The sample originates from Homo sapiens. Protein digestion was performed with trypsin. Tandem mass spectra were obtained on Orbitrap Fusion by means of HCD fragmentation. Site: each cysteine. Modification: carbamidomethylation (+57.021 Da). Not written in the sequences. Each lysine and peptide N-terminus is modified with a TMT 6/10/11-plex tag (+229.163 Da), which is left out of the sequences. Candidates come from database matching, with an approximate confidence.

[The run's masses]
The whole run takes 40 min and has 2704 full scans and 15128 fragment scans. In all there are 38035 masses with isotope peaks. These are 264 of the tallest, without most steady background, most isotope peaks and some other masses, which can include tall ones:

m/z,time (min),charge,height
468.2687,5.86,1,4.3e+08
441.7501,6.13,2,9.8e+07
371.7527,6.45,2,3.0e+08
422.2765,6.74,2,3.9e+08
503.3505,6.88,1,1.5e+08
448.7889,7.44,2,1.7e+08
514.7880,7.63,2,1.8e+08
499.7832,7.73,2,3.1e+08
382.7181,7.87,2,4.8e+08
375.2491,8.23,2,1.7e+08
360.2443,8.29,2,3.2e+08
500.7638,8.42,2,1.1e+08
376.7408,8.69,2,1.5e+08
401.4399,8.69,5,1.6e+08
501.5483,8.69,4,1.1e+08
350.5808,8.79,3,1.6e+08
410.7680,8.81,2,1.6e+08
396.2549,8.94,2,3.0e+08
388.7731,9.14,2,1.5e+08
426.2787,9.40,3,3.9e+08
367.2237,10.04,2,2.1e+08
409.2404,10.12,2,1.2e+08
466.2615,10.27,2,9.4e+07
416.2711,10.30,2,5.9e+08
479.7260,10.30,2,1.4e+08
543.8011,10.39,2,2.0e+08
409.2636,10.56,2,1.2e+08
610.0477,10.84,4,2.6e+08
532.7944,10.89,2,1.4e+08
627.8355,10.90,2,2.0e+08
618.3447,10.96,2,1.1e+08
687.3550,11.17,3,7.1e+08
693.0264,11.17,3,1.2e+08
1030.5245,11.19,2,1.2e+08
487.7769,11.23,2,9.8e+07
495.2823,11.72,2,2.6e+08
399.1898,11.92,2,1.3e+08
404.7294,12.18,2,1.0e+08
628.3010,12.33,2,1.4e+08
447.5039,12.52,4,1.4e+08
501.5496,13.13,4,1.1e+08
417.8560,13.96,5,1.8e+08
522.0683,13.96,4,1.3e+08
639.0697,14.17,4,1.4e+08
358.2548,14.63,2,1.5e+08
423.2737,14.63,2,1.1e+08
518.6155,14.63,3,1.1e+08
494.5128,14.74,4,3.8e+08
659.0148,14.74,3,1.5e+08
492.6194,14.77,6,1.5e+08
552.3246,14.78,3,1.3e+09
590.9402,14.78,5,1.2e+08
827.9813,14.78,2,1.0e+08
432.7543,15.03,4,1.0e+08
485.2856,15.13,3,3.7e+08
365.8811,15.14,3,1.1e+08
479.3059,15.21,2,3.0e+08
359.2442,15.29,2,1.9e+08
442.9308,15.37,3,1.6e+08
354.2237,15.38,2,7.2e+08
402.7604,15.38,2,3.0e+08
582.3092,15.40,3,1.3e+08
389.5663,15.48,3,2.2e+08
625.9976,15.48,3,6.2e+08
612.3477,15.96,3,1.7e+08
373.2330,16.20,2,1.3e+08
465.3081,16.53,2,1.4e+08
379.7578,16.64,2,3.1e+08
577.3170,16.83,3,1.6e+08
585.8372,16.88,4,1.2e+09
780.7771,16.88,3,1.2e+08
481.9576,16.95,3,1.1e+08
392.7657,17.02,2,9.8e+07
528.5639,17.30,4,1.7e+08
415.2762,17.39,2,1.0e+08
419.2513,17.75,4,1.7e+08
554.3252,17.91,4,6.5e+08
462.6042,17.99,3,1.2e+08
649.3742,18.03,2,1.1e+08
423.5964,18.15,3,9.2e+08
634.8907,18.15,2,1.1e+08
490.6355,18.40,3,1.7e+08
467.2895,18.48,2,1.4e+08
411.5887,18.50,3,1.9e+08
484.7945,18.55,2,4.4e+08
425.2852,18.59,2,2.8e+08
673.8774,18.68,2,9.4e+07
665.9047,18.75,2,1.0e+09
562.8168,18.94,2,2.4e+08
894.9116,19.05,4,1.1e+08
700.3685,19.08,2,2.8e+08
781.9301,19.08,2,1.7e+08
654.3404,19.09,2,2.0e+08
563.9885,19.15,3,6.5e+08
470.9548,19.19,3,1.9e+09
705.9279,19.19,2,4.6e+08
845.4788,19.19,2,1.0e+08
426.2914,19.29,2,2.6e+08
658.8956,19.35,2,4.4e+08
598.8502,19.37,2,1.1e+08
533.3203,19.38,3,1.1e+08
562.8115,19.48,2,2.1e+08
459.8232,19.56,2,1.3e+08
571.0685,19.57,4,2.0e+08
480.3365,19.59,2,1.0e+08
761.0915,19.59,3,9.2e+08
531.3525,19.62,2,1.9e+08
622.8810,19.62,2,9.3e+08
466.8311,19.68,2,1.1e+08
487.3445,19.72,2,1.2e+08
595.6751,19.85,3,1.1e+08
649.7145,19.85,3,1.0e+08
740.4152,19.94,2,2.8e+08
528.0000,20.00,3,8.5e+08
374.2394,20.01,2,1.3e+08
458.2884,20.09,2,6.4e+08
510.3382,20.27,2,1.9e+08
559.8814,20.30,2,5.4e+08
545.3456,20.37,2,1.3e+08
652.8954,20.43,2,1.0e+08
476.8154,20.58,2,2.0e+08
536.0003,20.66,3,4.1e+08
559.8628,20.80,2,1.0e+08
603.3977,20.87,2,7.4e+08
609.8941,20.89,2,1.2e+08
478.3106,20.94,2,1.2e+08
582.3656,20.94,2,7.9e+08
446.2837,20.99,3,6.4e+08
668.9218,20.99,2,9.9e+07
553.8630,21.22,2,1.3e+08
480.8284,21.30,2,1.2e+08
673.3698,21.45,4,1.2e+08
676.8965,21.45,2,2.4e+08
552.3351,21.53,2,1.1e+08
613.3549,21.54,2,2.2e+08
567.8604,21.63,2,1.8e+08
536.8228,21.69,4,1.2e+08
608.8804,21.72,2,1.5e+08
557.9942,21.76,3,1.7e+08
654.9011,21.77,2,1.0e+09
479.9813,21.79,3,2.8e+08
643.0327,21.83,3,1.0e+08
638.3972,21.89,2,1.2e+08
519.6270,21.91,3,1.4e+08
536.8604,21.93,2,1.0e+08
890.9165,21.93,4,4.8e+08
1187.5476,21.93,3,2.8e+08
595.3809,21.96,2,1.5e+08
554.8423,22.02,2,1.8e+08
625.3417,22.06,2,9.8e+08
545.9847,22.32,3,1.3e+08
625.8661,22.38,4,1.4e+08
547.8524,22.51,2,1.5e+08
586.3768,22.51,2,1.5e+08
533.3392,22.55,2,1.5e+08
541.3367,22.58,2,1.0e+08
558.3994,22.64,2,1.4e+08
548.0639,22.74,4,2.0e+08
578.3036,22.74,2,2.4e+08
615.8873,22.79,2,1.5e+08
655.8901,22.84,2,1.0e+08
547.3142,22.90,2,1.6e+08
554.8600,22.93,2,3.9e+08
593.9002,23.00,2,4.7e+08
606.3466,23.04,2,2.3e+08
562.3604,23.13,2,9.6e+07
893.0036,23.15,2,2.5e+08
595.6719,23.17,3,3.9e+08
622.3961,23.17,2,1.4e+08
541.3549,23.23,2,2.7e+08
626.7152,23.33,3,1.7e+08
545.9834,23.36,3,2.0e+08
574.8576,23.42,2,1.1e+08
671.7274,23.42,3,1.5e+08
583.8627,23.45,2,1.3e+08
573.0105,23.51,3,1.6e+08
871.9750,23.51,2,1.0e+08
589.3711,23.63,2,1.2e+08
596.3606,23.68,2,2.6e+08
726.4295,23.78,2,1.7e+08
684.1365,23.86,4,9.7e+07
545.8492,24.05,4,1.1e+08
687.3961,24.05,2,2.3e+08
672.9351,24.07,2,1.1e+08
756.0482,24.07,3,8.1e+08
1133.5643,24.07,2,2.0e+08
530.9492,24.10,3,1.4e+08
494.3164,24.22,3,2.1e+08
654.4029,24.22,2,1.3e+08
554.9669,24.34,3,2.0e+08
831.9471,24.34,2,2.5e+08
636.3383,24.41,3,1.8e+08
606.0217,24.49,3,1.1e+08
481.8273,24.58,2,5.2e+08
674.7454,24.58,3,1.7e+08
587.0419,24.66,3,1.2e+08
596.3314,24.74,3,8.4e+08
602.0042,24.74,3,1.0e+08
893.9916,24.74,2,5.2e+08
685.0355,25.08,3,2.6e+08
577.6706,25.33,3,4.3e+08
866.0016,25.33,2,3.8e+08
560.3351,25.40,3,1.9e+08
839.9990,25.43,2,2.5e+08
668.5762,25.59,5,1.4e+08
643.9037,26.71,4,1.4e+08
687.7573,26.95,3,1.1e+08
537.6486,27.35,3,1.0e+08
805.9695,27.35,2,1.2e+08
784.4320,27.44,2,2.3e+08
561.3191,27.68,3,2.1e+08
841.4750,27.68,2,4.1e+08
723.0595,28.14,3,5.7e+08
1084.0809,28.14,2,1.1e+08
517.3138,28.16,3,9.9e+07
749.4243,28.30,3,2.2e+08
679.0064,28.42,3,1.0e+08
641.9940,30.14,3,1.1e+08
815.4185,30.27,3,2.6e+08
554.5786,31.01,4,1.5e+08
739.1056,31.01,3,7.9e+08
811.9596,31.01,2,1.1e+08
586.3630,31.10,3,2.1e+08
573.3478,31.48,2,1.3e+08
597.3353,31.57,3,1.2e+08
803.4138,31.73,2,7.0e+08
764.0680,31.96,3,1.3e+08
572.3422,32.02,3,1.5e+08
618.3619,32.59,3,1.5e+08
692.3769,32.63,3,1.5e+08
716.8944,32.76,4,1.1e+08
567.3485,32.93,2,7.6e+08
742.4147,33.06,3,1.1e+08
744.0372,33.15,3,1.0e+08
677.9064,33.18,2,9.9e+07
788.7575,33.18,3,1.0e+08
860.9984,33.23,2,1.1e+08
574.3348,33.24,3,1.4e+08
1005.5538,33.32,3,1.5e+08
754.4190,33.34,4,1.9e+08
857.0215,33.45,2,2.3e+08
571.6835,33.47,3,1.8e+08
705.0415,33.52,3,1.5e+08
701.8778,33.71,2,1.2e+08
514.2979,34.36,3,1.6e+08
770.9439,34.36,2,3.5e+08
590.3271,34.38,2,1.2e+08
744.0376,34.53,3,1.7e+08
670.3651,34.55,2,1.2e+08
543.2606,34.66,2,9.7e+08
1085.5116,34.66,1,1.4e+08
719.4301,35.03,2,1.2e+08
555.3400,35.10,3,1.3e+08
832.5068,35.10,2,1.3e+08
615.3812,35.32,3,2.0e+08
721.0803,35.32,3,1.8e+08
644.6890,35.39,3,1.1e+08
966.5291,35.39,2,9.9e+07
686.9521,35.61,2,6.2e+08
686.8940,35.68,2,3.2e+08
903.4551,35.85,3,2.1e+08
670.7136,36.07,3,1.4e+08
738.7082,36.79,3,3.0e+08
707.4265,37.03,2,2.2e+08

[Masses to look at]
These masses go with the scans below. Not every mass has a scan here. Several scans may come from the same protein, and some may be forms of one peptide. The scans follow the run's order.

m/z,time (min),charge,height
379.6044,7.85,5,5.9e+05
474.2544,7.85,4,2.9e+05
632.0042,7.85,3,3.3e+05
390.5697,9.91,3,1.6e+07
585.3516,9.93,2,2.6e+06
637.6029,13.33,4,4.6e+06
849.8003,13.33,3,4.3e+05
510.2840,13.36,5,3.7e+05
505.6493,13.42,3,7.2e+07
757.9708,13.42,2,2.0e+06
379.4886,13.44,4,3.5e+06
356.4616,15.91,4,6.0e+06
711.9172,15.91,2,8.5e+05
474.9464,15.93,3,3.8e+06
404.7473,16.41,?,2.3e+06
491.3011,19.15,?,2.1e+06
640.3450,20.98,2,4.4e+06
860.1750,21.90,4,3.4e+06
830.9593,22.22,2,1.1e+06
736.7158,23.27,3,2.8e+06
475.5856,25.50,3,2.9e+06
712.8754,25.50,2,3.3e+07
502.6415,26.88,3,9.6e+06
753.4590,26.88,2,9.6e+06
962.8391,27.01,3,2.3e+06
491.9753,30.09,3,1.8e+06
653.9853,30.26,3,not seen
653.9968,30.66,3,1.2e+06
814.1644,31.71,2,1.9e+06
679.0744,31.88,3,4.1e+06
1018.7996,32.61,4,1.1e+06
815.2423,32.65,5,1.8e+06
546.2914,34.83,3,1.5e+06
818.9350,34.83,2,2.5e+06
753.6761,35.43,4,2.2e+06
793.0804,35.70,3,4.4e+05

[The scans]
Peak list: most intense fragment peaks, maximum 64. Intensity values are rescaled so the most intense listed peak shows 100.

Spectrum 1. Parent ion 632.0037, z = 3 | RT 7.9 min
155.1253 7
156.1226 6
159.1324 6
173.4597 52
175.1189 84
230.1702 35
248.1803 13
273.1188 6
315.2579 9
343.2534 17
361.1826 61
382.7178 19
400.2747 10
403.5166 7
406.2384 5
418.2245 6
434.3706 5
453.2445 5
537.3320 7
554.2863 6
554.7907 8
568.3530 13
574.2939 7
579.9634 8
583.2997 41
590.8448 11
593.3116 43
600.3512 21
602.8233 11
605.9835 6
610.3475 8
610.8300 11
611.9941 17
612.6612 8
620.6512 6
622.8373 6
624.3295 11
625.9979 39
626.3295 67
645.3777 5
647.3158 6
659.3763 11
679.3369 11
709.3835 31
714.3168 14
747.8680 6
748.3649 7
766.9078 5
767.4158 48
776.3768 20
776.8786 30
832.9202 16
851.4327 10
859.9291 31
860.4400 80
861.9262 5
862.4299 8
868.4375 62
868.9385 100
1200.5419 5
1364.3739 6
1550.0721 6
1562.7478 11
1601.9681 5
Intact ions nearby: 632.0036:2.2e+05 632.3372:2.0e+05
First choice: IGHGDKNHTDADR 0.99
Source protein: Myotubularin (MTM1, Q13496)
Interpreted peaks:
175.1189	y1
361.1826	y3
714.3168	y6
593.3116	y8 2+
679.3369	y10 2+
747.8680	y11 2+
776.3768	y12 2+
343.2534	b1
400.2747	b2
537.3320	b3
709.3835	b5
590.8448	b7 2+
659.3763	b8 2+
767.4158	b10 2+
860.4400	b12 2+
273.1188	y2-NH3
851.4327	b12-H2O 2+
315.2579	a1
625.9979	precursor-H2O 3+
626.3295	precursor-NH3 3+
230.1702	cleaved tag
748.3649	y11 2+ 13C
776.8786	y12 2+ 13C

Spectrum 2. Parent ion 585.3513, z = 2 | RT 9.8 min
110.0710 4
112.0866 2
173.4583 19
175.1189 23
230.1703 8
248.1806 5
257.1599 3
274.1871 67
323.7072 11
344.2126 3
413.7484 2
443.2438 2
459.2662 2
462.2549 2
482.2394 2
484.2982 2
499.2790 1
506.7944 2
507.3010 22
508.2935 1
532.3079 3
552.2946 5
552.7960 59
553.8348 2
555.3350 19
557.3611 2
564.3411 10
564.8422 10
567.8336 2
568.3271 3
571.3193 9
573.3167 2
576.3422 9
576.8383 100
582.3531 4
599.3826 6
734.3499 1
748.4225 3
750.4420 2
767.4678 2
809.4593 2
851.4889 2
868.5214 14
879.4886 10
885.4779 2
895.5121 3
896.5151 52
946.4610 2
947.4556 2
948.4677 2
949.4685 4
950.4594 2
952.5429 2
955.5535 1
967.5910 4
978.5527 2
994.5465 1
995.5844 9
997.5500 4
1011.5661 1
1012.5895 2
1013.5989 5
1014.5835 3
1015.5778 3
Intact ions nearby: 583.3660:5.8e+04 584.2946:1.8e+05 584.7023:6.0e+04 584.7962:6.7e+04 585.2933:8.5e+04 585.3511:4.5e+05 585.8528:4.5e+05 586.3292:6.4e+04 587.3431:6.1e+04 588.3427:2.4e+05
First choice: NVRPAEVR 0.95
Source protein: Nuclear pore membrane glycoprotein 210 (NUP210, Q8TEM1)
Interpreted peaks:
175.1189	y1
274.1871	y2
571.3193	y5
413.7484	y7 2+
344.2126	b1
599.3826	b3
767.4678	b5
896.5151	b6
995.5844	b7
257.1599	y2-NH3
809.4593	y7-NH3
582.3531	b3-NH3
750.4420	b5-NH3
879.4886	b6-NH3
978.5527	b7-NH3
868.5214	a6
967.5910	a7
576.3422	precursor-H2O 2+
576.8383	precursor-NH3 2+
112.0866	immonium R-NH3
230.1703	cleaved tag

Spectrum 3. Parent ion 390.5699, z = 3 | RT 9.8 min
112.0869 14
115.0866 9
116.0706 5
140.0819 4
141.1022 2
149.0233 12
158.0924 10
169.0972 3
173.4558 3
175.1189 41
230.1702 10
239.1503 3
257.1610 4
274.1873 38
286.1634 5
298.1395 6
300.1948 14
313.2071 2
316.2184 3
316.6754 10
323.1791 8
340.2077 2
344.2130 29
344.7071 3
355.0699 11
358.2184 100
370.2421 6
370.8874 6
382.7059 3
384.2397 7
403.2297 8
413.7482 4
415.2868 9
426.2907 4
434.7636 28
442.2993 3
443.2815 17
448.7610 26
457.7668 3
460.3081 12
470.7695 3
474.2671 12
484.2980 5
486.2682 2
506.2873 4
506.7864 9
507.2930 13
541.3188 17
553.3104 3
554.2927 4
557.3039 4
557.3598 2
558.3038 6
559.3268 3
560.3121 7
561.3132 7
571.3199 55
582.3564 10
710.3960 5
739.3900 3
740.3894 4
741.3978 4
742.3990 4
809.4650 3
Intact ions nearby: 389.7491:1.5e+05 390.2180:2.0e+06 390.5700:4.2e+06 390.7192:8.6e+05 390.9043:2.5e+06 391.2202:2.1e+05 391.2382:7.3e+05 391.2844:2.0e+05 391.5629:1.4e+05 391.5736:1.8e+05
The same neutral mass as scan 2, at another charge and at about the same time. The peaks in common include that scan's b1, y1, y2, y5 and y7 2+.
First choice: NVRPAEVR 0.99
Source protein: Nuclear pore membrane glycoprotein 210 (NUP210, Q8TEM1)
Interpreted peaks:
175.1189	y1
274.1873	y2
403.2297	y3
474.2671	y4
571.3199	y5
286.1634	y5 2+
413.7482	y7 2+
344.2130	b1
443.2815	b2
300.1948	b3 2+
384.2397	b5 2+
448.7610	b6 2+
158.0924	y1-NH3
257.1610	y2-NH3
553.3104	y5-H2O
554.2927	y5-NH3
710.3960	y6-NH3
809.4650	y7-NH3
582.3564	b3-NH3
340.2077	b4-NH3 2+
316.2184	a1
415.2868	a2
141.1022	internal PA-CO
169.0972	internal PA
298.1395	internal PAE
112.0869	immonium R-NH3
230.1702	cleaved tag

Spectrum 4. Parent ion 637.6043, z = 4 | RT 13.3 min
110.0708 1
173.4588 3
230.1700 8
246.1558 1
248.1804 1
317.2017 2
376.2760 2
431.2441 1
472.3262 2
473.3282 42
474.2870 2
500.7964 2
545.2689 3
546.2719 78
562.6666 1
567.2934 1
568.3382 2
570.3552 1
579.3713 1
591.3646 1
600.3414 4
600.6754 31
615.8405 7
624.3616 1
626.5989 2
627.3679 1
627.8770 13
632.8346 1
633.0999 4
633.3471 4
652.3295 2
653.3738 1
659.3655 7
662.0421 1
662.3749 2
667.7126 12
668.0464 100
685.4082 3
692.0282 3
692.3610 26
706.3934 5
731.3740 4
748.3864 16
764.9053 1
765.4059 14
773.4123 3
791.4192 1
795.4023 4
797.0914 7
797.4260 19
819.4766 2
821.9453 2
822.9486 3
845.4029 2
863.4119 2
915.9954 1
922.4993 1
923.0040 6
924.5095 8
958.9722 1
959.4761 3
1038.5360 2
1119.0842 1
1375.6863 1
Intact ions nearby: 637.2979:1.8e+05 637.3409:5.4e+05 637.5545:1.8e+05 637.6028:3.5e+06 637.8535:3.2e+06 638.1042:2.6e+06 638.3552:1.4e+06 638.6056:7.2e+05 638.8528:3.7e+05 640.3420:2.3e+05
First choice: SNDPKTEPKN[Deamidated]CDPK 0.99
Source protein: Late cornified envelope-like proline-rich protein 1 (LELP1, Q5T871)
Interpreted peaks:
376.2760	y1
473.3282	y2
748.3864	y4
863.4119	y5
659.3655	y7 2+
668.0464	y11 3+
706.3934	y12 3+
317.2017	b1
431.2441	b2
546.2719	b3
500.7964	b5 2+
615.8405	b7 2+
600.6754	b10 3+
692.3610	b12 3+
845.4029	y5-H2O
765.4059	y9-H2O 2+
633.0999	precursor-H2O 4+
633.3471	precursor-NH3 4+
685.4082	internal PKTE
230.1700	cleaved tag

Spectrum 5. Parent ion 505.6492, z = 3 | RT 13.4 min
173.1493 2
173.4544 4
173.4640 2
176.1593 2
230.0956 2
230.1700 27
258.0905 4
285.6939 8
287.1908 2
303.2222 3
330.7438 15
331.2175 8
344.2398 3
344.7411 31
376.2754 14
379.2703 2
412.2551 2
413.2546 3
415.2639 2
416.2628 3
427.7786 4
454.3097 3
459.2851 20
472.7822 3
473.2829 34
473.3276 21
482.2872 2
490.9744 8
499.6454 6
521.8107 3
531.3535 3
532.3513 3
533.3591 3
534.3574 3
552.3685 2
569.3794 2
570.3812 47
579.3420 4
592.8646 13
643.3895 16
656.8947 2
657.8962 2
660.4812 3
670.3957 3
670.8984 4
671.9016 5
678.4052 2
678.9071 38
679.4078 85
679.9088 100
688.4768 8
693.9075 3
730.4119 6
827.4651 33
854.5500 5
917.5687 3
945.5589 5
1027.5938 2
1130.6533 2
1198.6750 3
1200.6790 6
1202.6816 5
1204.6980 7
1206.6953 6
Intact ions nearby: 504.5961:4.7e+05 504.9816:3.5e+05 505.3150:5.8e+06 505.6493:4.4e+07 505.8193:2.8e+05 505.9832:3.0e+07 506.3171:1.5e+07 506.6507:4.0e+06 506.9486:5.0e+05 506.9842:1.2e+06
First choice: TKPCPPK 0.99
Source protein: Late cornified envelope-like proline-rich protein 1 (LELP1, Q5T871)
Interpreted peaks:
376.2754	y1
473.3276	y2
570.3812	y3
285.6939	y3 2+
730.4119	y4
827.4651	y5
592.8646	y6 2+
331.2175	b1
688.4768	b2
344.7411	b2 2+
945.5589	b4
473.2829	b4 2+
521.8107	b5 2+
552.3685	y3-H2O
303.2222	a1
660.4812	a2
917.5687	a4
499.6454	precursor-H2O 3+
230.1700	cleaved tag

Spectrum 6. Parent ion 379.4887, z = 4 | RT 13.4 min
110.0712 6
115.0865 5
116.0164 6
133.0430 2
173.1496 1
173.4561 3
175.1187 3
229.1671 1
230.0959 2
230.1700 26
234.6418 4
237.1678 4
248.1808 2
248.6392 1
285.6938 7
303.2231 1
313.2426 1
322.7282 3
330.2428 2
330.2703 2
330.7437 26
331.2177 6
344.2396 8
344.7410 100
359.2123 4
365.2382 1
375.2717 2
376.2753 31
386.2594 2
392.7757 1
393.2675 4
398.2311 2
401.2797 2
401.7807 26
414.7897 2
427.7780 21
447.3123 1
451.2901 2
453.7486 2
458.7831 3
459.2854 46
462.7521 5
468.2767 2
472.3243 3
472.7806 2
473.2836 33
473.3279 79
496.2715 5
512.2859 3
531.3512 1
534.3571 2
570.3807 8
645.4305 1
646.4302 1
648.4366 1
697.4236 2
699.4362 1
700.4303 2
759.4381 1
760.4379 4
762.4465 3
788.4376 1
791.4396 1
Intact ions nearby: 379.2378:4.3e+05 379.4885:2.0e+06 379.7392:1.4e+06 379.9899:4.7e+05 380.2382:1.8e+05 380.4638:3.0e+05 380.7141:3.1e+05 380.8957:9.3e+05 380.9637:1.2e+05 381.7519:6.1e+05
Same neutral mass as scan 5, in a different charge state and at about the same time. Recurring here: that scan's b1, b2 2+, b4 2+, y1, y2, y3 and y3 2+.
First choice: TKPCPPK 0.99
Source protein: Late cornified envelope-like proline-rich protein 1 (LELP1, Q5T871)
Interpreted peaks:
376.2753	y1
473.3279	y2
237.1678	y2 2+
570.3807	y3
285.6938	y3 2+
331.2177	b1
344.7410	b2 2+
393.2675	b3 2+
473.2836	b4 2+
303.2231	a1
133.0430	immonium C(cam)
230.1700	cleaved tag

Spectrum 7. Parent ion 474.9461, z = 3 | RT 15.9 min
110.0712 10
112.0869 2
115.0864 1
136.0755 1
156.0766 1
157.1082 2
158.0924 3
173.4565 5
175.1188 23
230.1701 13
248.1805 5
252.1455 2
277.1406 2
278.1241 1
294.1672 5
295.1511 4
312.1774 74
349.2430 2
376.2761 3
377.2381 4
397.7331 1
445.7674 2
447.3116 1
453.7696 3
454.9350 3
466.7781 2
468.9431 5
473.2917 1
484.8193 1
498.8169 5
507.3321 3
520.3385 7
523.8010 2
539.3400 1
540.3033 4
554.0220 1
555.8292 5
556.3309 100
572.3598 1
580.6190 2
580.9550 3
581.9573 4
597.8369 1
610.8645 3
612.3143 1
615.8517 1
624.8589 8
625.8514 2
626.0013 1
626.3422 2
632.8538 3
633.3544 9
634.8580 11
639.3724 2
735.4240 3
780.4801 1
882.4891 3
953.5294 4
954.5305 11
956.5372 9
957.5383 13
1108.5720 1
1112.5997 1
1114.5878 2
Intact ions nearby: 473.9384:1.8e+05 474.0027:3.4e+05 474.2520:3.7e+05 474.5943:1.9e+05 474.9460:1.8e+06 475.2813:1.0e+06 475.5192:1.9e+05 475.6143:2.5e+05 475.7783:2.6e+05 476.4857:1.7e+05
First choice: FYVKDHR 0.98
Source protein: CDGSH iron-sulfur domain-containing protein 1 (CISD1, Q9NZ45)
Interpreted peaks:
175.1188	y1
312.1774	y2
523.8010	y6 2+
377.2381	b1
540.3033	b2
639.3724	b3
498.8169	b4 2+
556.3309	b5 2+
624.8589	b6 2+
157.1082	y1-H2O
158.0924	y1-NH3
294.1672	y2-H2O
295.1511	y2-NH3
615.8517	b6-H2O 2+
349.2430	a1
468.9431	precursor-H2O 3+
473.2917	internal KD
572.3598	internal VKD
735.4240	internal YVKD
110.0712	immonium H
112.0869	immonium R-NH3
136.0755	immonium Y
230.1701	cleaved tag

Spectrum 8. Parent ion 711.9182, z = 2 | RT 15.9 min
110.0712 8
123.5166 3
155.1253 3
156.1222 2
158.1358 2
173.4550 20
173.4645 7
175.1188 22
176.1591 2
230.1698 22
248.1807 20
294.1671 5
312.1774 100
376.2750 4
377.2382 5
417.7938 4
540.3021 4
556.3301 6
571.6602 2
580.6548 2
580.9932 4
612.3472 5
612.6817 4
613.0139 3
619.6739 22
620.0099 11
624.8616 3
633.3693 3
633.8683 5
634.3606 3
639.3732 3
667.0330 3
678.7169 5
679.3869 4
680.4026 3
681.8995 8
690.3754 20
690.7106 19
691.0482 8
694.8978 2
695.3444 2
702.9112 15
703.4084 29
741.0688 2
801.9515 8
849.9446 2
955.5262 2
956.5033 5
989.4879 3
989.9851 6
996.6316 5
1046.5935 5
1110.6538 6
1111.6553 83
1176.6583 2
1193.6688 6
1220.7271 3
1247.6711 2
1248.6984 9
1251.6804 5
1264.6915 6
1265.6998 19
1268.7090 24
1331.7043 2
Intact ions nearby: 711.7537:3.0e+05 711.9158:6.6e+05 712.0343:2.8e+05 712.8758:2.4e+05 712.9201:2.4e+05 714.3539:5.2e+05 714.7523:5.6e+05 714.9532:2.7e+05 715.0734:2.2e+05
Same neutral mass as scan 7, at another charge and at about the same time. The peaks in common include that scan's b1, b2, b3, b5 2+, b6 2+, y1 and y2.
First choice: FYVKDHR 0.99
Source protein: CDGSH iron-sulfur domain-containing protein 1 (CISD1, Q9NZ45)
Interpreted peaks:
175.1188	y1
312.1774	y2
1046.5935	y6
377.2382	b1
540.3021	b2
639.3732	b3
996.6316	b4
1111.6553	b5
556.3301	b5 2+
624.8616	b6 2+
294.1671	y2-H2O
702.9112	precursor-H2O 2+
703.4084	precursor-NH3 2+
110.0712	immonium H
230.1698	cleaved tag

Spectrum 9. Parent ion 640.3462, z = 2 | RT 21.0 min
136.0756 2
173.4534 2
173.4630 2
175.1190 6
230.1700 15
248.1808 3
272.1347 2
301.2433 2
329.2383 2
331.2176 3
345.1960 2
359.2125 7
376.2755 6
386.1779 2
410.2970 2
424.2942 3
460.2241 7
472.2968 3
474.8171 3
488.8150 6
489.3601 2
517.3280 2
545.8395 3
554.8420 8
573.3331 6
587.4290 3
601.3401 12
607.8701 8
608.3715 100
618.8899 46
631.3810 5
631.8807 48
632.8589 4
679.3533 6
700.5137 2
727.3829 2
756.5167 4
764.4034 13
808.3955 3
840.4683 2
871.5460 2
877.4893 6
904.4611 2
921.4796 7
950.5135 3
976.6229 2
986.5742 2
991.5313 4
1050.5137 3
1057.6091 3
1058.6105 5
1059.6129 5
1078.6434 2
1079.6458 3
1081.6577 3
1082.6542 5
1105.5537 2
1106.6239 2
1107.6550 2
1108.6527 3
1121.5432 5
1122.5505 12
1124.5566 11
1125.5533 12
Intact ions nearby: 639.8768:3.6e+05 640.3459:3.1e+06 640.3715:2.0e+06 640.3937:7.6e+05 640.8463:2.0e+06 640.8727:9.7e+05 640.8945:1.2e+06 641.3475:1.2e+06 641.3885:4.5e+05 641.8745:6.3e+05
First choice: ELEYLNNR 0.99
Source protein: Dynein regulatory complex protein 1 (DRC1, Q96MC2)
Interpreted peaks:
175.1190	y1
679.3533	y5
808.3955	y6
921.4796	y7
359.2125	b1
472.2968	b2
601.3401	b3
764.4034	b4
877.4893	b5
991.5313	b6
272.1347	y2-NH3
386.1779	y3-NH3
904.4611	y7-NH3
331.2176	a1
136.0756	immonium Y
230.1700	cleaved tag

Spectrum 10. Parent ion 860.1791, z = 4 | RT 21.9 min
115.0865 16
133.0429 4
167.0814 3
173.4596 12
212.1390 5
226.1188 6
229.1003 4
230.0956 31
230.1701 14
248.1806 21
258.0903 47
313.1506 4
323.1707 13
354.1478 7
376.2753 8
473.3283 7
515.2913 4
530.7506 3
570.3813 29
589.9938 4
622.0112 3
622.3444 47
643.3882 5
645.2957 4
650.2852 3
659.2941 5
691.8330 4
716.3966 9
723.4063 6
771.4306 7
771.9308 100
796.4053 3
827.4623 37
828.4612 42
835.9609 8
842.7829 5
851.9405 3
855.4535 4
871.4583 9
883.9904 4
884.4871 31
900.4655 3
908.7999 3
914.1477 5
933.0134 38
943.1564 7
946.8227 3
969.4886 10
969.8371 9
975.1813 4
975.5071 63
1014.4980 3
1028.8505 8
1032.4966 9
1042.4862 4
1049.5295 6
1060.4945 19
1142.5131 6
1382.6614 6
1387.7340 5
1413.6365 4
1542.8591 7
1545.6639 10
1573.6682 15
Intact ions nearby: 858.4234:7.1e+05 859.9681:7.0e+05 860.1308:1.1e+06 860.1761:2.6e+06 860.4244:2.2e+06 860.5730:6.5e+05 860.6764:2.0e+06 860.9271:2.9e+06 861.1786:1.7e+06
Against scan 5, the neutral mass is about 1922.76 Da heavier. The peaks in common include that scan's y1, y2, y3 and y5.
First choice: CLPCPSQ[Ammonia-loss]SPSSCPPQPCTKPCPPK 0.65
Source protein: Late cornified envelope-like proline-rich protein 1 (LELP1, Q5T871), if the peptide is right
Interpreted peaks:
376.2753	y1
473.3283	y2
570.3813	y3
827.4623	y5
643.3882	y7 2+
723.4063	y8 2+
1542.8591	y9
771.9308	y9 2+
835.9609	y10 2+
884.4871	y11 2+
589.9938	y11 3+
933.0134	y12 2+
622.3444	y12 3+
1142.5131	b8
1413.6365	b11
1573.6682	b12
1545.6639	a12
226.1188	internal PQ
230.0956	internal PC-CO
258.0903	internal PC
323.1707	internal PPQ
716.3966	internal PCTK
133.0429	immonium C(cam)
230.1701	cleaved tag

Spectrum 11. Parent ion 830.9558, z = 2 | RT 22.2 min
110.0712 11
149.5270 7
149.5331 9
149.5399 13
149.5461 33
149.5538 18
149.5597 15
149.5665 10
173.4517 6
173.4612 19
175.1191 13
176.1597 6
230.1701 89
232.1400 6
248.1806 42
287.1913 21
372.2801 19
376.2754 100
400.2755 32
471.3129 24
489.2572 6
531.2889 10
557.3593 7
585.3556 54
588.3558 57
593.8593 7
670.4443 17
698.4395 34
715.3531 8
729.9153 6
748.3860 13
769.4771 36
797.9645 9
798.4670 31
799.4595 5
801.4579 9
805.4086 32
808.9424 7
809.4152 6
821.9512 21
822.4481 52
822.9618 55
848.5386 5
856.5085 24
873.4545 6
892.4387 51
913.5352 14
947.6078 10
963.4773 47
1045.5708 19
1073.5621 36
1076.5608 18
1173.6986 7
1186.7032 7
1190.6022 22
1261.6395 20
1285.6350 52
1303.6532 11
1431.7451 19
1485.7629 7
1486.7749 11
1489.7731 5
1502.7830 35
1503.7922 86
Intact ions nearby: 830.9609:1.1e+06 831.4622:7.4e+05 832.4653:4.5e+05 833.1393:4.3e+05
First choice: GLANLASGCPDK 0.99
Source protein: Maestro heat-like repeat-containing protein family member 1 (MROH1, Q8NDA8)
Interpreted peaks:
376.2754	y1
588.3558	y3
748.3860	y4
805.4086	y5
892.4387	y6
963.4773	y7
1076.5608	y8
1190.6022	y9
1261.6395	y10
287.1913	b1
400.2755	b2
471.3129	b3
585.3556	b4
698.4395	b5
769.4771	b6
856.5085	b7
913.5352	b8
1073.5621	b9
1285.6350	b11
372.2801	a2
557.3593	a4
670.4443	a5
1045.5708	a9
821.9512	precursor-H2O 2+
822.4481	precursor-NH3 2+
230.1701	cleaved tag

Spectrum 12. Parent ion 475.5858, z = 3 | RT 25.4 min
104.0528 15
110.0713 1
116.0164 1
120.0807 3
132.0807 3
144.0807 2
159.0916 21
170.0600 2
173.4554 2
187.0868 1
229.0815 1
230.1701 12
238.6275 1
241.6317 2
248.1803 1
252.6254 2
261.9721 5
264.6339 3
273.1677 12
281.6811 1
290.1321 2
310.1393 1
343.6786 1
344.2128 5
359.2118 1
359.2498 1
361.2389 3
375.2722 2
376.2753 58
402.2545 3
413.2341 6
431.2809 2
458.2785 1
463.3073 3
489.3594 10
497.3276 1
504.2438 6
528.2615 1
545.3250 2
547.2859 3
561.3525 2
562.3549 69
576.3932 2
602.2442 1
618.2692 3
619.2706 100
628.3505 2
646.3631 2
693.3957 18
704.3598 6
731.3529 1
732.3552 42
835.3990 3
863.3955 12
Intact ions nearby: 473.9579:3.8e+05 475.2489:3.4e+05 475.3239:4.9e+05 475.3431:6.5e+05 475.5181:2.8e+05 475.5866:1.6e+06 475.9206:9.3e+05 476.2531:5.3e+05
First choice: NCDLMWK 0.99
Source protein: Dihydropteridine reductase (QDPR, P09417)
Interpreted peaks:
376.2753	y1
562.3549	y2
281.6811	y2 2+
693.3957	y3
344.2128	b1
504.2438	b2
619.2706	b3
732.3552	b4
863.3955	b5
359.2498	y1-NH3
545.3250	y2-NH3
273.1677	y2-NH3 2+
602.2442	b3-NH3
704.3598	a4
835.3990	a5
104.0528	immonium M
159.0916	immonium W
230.1701	cleaved tag

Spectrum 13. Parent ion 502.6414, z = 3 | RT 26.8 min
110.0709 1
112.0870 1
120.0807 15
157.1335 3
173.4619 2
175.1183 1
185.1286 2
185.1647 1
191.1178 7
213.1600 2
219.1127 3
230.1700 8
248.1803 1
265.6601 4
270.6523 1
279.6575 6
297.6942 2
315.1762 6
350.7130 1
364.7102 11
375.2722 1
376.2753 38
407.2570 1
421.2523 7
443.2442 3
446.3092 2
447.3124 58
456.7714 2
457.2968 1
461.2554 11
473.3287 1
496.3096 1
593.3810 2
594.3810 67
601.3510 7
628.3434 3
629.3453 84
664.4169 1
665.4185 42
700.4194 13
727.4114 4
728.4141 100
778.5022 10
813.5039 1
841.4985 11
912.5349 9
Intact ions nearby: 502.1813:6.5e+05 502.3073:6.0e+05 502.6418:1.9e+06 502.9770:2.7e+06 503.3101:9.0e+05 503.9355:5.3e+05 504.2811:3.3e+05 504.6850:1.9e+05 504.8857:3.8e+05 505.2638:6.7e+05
First choice: SGSPAVLAFAK 0.99
Source protein: Nuclear pore membrane glycoprotein 210 (NUP210, Q8TEM1)
Interpreted peaks:
376.2753	y1
447.3124	y2
594.3810	y3
297.6942	y3 2+
665.4185	y4
778.5022	y5
461.2554	b3
629.3453	b5
728.4141	b6
841.4985	b7
912.5349	b8
443.2442	b3-H2O
601.3510	a5
700.4194	a6
813.5039	a7
157.1335	internal LA-CO
185.1286	internal LA
185.1647	internal VL-CO
191.1178	internal AF-CO
213.1600	internal VL
219.1127	internal AF
120.0807	immonium F
230.1700	cleaved tag

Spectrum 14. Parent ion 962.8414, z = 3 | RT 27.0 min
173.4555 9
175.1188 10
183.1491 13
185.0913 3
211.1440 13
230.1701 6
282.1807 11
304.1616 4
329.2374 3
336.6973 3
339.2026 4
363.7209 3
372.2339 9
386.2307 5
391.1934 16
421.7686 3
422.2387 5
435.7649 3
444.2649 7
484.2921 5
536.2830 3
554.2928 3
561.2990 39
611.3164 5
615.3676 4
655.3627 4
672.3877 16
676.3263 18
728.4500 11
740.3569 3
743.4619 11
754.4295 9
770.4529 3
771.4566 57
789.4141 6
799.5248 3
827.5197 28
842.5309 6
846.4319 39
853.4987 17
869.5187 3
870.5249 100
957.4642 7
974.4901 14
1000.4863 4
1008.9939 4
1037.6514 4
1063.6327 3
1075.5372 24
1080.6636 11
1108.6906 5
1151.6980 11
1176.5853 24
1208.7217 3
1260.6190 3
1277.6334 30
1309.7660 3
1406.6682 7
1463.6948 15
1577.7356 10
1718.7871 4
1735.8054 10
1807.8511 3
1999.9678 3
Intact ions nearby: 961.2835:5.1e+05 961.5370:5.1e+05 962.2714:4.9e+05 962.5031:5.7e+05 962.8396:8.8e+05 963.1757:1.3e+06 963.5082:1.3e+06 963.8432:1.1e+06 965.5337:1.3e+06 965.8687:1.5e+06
First choice: no confident match

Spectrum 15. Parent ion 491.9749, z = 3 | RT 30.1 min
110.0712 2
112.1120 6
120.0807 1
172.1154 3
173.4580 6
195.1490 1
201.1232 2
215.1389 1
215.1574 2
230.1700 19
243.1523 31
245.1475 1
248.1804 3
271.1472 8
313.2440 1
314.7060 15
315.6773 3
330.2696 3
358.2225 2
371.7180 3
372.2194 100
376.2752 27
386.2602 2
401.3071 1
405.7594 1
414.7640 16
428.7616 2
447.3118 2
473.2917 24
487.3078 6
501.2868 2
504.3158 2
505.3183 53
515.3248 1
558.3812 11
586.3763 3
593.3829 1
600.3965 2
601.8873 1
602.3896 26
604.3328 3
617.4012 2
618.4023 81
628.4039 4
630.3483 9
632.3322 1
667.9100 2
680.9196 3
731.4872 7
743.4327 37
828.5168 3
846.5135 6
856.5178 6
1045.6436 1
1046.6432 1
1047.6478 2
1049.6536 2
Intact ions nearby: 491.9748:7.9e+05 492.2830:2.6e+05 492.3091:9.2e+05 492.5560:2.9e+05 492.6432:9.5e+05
First choice: ERVELLEK 0.45; else ERVELIEK 0.45
The I/L forms fit the peaks equally well.
Source protein: Centrosomal protein of 135 kDa (CEP135, Q66GS9) (or a close relative)
Interpreted peaks, taking the likeliest candidate:
376.2752	y1
505.3183	y2
618.4023	y3
731.4872	y4
743.4327	b4
372.2194	b4 2+
856.5178	b5
428.7616	b5 2+
487.3078	y2-H2O
600.3965	y3-H2O
586.3763	a3
828.5168	a5
230.1700	cleaved tag

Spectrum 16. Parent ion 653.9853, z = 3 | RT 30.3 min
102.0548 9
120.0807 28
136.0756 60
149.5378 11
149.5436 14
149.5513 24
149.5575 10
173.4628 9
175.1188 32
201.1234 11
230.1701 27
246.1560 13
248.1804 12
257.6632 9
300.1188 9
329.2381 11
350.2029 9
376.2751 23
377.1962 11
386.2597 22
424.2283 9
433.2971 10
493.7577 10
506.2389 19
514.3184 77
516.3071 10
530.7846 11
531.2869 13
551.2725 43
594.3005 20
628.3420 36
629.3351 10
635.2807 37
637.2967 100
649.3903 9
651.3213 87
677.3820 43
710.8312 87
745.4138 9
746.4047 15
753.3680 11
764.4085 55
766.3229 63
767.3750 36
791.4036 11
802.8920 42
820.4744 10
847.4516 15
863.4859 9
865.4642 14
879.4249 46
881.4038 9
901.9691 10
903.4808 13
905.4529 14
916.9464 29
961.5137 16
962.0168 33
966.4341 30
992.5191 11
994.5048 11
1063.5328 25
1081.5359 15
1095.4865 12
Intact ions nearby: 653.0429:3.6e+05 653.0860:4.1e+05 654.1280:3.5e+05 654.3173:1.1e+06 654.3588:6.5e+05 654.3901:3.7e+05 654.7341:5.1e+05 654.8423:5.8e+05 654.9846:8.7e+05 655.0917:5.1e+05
First choice: GVQYSTESLMEEMAR 0.99
Source protein: Transmembrane protein 191B (TMEM191B, P0C7N4) (or a close relative)
Interpreted peaks:
175.1188	y1
246.1560	y2
377.1962	y3
506.2389	y4
635.2807	y5
766.3229	y6
966.4341	y8
1095.4865	y9
386.2597	b2
514.3184	b3
677.3820	b4
764.4085	b5
865.4642	b6
994.5048	b7
1081.5359	b8
746.4047	b5-H2O
847.4516	b6-H2O
1063.5328	b8-H2O
649.3903	a4
102.0548	immonium E
136.0756	immonium Y
230.1701	cleaved tag

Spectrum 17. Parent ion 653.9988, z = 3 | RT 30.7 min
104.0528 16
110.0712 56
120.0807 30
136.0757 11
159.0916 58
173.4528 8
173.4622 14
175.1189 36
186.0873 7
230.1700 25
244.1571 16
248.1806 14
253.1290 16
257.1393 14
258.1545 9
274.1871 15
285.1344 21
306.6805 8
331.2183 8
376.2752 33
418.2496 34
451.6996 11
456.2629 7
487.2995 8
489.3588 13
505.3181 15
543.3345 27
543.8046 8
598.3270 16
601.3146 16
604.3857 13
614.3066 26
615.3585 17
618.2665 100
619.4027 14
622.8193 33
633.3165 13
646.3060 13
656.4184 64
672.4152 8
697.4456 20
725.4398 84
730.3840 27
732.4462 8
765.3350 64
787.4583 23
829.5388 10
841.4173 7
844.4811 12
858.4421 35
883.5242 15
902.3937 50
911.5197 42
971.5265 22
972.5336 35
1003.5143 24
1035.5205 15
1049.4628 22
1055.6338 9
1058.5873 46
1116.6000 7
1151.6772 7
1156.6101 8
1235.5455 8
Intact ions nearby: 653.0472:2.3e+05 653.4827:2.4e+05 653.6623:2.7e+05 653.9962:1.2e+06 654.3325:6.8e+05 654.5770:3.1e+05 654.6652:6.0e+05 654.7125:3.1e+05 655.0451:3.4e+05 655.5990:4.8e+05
First choice: TSPPLWFHFPCADR 0.99
Source protein: Kelch domain-containing protein 9 (KLHDC9, Q8NEP7)
Interpreted peaks:
175.1189	y1
618.2665	y5
765.3350	y6
902.3937	y7
451.6996	y7 2+
1049.4628	y8
1235.5455	y9
331.2183	b1
418.2496	b2
725.4398	b5
911.5197	b6
1058.5873	b7
598.3270	b8 2+
697.4456	a5
883.5242	a6
257.1393	internal FH-CO
285.1344	internal FH
110.0712	immonium H
120.0807	immonium F
159.0916	immonium W
230.1700	cleaved tag

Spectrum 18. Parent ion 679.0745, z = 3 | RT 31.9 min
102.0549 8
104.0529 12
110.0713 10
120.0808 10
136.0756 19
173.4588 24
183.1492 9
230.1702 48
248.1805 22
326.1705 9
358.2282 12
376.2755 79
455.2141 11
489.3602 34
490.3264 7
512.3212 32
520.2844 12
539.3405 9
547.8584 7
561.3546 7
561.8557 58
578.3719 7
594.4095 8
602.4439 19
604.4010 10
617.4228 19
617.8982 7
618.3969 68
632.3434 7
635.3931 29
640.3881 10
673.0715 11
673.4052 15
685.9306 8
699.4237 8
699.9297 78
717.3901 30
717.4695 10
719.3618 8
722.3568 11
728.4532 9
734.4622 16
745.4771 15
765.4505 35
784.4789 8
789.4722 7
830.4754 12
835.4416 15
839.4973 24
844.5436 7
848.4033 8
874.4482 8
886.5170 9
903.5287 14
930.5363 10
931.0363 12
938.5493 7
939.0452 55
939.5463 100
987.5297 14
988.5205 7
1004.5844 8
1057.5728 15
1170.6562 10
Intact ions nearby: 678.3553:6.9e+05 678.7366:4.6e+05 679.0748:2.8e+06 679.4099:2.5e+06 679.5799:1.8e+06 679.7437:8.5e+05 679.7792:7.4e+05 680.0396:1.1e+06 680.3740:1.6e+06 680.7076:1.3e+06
First choice: QTMEELKDLLK 0.99
Source protein: Hepatocyte growth factor-regulated tyrosine kinase substrate (HGS, O14964)
Interpreted peaks:
376.2755	y1
489.3602	y2
602.4439	y3
717.4695	y4
594.4095	y6 2+
839.4973	y10 2+
358.2282	b1
719.3618	b4
848.4033	b5
717.3901	b8 2+
830.4754	b10 2+
673.0715	precursor-H2O 3+
673.4052	precursor-NH3 3+
102.0549	immonium E
104.0529	immonium M
230.1702	cleaved tag

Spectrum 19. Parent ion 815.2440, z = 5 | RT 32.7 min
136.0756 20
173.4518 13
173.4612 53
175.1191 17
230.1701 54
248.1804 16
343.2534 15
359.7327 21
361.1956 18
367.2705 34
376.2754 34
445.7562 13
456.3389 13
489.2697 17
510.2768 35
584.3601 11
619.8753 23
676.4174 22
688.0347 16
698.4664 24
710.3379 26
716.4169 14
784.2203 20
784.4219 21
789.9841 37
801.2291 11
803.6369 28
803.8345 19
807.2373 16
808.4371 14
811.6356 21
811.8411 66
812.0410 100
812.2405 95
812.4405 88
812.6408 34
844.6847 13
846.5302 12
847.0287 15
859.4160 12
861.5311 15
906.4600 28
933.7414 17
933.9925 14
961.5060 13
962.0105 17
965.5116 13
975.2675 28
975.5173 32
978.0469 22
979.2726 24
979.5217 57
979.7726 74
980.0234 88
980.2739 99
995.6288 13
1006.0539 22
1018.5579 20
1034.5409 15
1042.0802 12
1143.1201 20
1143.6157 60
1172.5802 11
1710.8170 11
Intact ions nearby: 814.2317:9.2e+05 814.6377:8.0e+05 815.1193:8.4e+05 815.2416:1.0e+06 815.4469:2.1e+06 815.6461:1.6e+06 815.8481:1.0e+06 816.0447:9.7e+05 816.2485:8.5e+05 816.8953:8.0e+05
First choice: KLMHQAALLGGLIQDAPNYGWEVAQPVPHDWR with an M+3 precursor 0.85
Source protein: Thioredoxin reductase 2, mitochondrial (TXNRD2, Q9NNW7)
Interpreted peaks:
175.1191	y1
361.1956	y2
710.3379	y5
906.4600	y7
1034.5409	y28 3+
584.3601	b6 2+
619.8753	b7 2+
676.4174	b8 2+
789.9841	b11 2+
846.5302	b12 2+
136.0756	immonium Y
230.1701	cleaved tag
847.0287	b12 2+ 13C

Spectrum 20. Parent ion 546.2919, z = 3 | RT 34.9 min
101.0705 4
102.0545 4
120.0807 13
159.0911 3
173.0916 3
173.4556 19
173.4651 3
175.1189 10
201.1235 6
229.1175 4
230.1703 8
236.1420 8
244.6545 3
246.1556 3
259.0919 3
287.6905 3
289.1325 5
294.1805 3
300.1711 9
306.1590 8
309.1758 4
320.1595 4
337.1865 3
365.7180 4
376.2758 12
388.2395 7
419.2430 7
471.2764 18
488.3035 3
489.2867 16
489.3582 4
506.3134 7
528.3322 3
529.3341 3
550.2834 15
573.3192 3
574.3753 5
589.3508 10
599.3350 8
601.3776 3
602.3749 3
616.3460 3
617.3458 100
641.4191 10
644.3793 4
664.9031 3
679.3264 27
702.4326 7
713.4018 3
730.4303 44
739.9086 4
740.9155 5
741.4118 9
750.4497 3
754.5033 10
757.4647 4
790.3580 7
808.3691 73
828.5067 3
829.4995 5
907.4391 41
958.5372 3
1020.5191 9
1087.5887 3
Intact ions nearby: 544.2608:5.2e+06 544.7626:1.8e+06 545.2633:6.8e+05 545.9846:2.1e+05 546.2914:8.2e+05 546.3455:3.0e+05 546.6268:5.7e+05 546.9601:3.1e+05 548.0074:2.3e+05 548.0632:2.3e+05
First choice: SATQIVEEMLMR 0.99
Source protein: Dynein regulatory complex protein 1 (DRC1, Q96MC2)
Interpreted peaks:
175.1189	y1
306.1590	y2
419.2430	y3
550.2834	y4
679.3264	y5
808.3691	y6
907.4391	y7
1020.5191	y8
388.2395	b2
489.2867	b3
617.3458	b4
730.4303	b5
829.4995	b6
958.5372	b7
1087.5887	b8
289.1325	y2-NH3
790.3580	y6-H2O
471.2764	b3-H2O
599.3350	b4-H2O
713.4018	b5-NH3
589.3508	a4
702.4326	a5
173.0916	internal AT
201.1235	internal VE-CO
229.1175	internal VE
259.0919	internal EE
101.0705	immonium Q
102.0545	immonium E
230.1703	cleaved tag

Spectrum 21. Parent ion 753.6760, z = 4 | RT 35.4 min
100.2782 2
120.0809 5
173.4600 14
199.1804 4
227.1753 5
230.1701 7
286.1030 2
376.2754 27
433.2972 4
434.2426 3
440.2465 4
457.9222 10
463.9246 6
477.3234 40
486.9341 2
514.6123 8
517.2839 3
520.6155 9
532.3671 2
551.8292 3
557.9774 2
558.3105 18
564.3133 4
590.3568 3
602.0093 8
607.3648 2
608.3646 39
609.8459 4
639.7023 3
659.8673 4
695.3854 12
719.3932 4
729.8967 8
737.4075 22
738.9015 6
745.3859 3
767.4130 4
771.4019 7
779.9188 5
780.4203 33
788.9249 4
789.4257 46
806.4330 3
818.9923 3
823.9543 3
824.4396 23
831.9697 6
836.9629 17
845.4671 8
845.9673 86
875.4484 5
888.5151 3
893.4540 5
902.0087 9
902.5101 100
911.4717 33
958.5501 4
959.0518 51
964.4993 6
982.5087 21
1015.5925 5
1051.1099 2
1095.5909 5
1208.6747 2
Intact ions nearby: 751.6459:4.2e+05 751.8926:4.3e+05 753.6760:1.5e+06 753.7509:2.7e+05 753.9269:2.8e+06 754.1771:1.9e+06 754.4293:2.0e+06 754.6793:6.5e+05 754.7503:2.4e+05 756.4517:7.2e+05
First choice: ASELDKDTASTIILLASSEMTK 0.99
Source protein: Maestro heat-like repeat-containing protein family member 1 (MROH1, Q8NDA8)
Interpreted peaks:
376.2754	y1
477.3234	y2
608.3646	y3
737.4075	y4
824.4396	y5
911.4717	y6
982.5087	y7
1095.5909	y8
1208.6747	y9
517.2839	b3
551.8292	b6 2+
659.8673	b8 2+
695.3854	b9 2+
738.9015	b10 2+
789.4257	b11 2+
845.9673	b12 2+
902.5101	b13 2+
959.0518	b14 2+
1015.5925	b15 2+
1051.1099	b16 2+
590.3568	y3-H2O
719.3932	y4-H2O
806.4330	y5-H2O
893.4540	y6-H2O
964.4993	y7-H2O
729.8967	b10-H2O 2+
780.4203	b11-H2O 2+
836.9629	b12-H2O 2+
199.1804	internal II-CO
227.1753	internal II
230.1701	cleaved tag

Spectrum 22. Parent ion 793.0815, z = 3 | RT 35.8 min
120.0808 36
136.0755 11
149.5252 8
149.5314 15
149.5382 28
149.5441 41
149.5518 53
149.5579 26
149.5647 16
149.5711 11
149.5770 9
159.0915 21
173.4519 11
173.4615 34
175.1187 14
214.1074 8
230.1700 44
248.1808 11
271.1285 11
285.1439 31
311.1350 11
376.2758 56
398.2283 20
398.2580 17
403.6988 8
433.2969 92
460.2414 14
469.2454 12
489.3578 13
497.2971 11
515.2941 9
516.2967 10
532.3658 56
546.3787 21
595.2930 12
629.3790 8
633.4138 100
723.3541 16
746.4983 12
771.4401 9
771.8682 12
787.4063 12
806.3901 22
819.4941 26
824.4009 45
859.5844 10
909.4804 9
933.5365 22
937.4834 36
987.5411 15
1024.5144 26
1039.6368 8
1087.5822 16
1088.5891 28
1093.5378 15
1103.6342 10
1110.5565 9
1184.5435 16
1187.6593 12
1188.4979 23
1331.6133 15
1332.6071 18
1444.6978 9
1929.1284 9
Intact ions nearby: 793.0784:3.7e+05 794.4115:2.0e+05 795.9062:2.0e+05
First choice: YSDQTISCFLNWTVGK 0.99
Source protein: Homocysteine-responsive endoplasmic reticulum-resident ubiquitin-like domain member 2 protein (HERPUD2, Q9BSE4)
Interpreted peaks:
376.2758	y1
433.2969	y2
532.3658	y3
633.4138	y4
819.4941	y5
933.5365	y6
595.2930	b3
723.3541	b4
824.4009	b5
937.4834	b6
1024.5144	b7
1184.5435	b8
1331.6133	b9
1444.6978	b10
806.3901	b5-H2O
787.4063	precursor-NH3 3+
120.0808	immonium F
136.0755	immonium Y
159.0915	immonium W
230.1700	cleaved tag
1332.6071	b9 13C

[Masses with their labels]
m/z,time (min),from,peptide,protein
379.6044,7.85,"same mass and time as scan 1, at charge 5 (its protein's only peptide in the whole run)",IGHGDKNHTDADR,MTM1 (rests on one peptide)
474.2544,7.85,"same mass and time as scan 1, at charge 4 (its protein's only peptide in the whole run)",IGHGDKNHTDADR,MTM1 (rests on one peptide)
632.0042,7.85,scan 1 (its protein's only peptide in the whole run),IGHGDKNHTDADR,MTM1 (rests on one peptide)
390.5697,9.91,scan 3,NVRPAEVR,NUP210
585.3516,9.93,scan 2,NVRPAEVR,NUP210
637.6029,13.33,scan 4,SNDPKTEPKN[Deamidated]CDPK,LELP1
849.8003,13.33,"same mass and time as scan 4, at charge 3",SNDPKTEPKN[Deamidated]CDPK,LELP1
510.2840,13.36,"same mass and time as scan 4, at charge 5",SNDPKTEPKN[Deamidated]CDPK,LELP1
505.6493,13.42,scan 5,TKPCPPK,LELP1
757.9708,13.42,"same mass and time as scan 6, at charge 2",TKPCPPK,LELP1
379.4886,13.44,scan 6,TKPCPPK,LELP1
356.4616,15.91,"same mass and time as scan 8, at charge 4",FYVKDHR,CISD1
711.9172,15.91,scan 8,FYVKDHR,CISD1
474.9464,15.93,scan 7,FYVKDHR,CISD1
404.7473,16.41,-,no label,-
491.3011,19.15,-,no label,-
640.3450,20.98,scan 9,ELEYLNNR,DRC1
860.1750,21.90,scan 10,CLPCPSQ[Ammonia-loss]SPSSCPPQPCTKPCPPK (uncertain),"LELP1, if the peptide is right"
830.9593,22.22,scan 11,GLANLASGCPDK,MROH1
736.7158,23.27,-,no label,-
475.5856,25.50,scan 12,NCDLMWK,QDPR
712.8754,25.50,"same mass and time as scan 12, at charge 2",NCDLMWK,QDPR
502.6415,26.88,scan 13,SGSPAVLAFAK,NUP210
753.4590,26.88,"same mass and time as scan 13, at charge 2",SGSPAVLAFAK,NUP210
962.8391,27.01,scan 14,no label,-
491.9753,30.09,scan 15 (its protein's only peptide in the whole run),ERVELLEK (I or L uncertain),CEP135 (or a close relative) (rests on one peptide)
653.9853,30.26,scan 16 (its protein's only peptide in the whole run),GVQYSTESLMEEMAR,TMEM191B (or a close relative) (rests on one peptide)
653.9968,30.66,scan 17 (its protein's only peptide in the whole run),TSPPLWFHFPCADR,KLHDC9 (rests on one peptide)
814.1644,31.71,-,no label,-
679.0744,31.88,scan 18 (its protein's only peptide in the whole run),QTMEELKDLLK,HGS (rests on one peptide)
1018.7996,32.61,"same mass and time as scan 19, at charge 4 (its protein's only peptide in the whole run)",KLMHQAALLGGLIQDAPNYGWEVAQPVPHDWR with an M+3 precursor,TXNRD2 (rests on one peptide)
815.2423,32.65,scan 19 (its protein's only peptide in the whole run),KLMHQAALLGGLIQDAPNYGWEVAQPVPHDWR with an M+3 precursor,TXNRD2 (rests on one peptide)
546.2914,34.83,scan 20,SATQIVEEMLMR,DRC1
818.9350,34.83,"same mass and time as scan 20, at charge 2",SATQIVEEMLMR,DRC1
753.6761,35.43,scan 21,ASELDKDTASTIILLASSEMTK,MROH1
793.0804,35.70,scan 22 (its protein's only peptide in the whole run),YSDQTISCFLNWTVGK,HERPUD2 (rests on one peptide)

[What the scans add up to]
- Scans 2, 3 and 13: 2 peptides of Nuclear pore membrane glycoprotein 210 (NUP210, Q8TEM1). These scans cover residues 229-236 and 1725-1735 of its 1887 residues.
- Scans 4, 5 and 6: 2 peptides of Late cornified envelope-like proline-rich protein 1 (LELP1, Q5T871). These scans cover residues 9-22 and 75-81 of its 98 residues. Scan 10 may belong here too.
- Scans 9 and 20: 2 peptides of Dynein regulatory complex protein 1 (DRC1, Q96MC2). These scans cover residues 255-262 and 453-464 of its 740 residues.
- Scans 11 and 21: 2 peptides of Maestro heat-like repeat-containing protein family member 1 (MROH1, Q8NDA8). These scans cover residues 77-98 and 1386-1397 of its 1641 residues.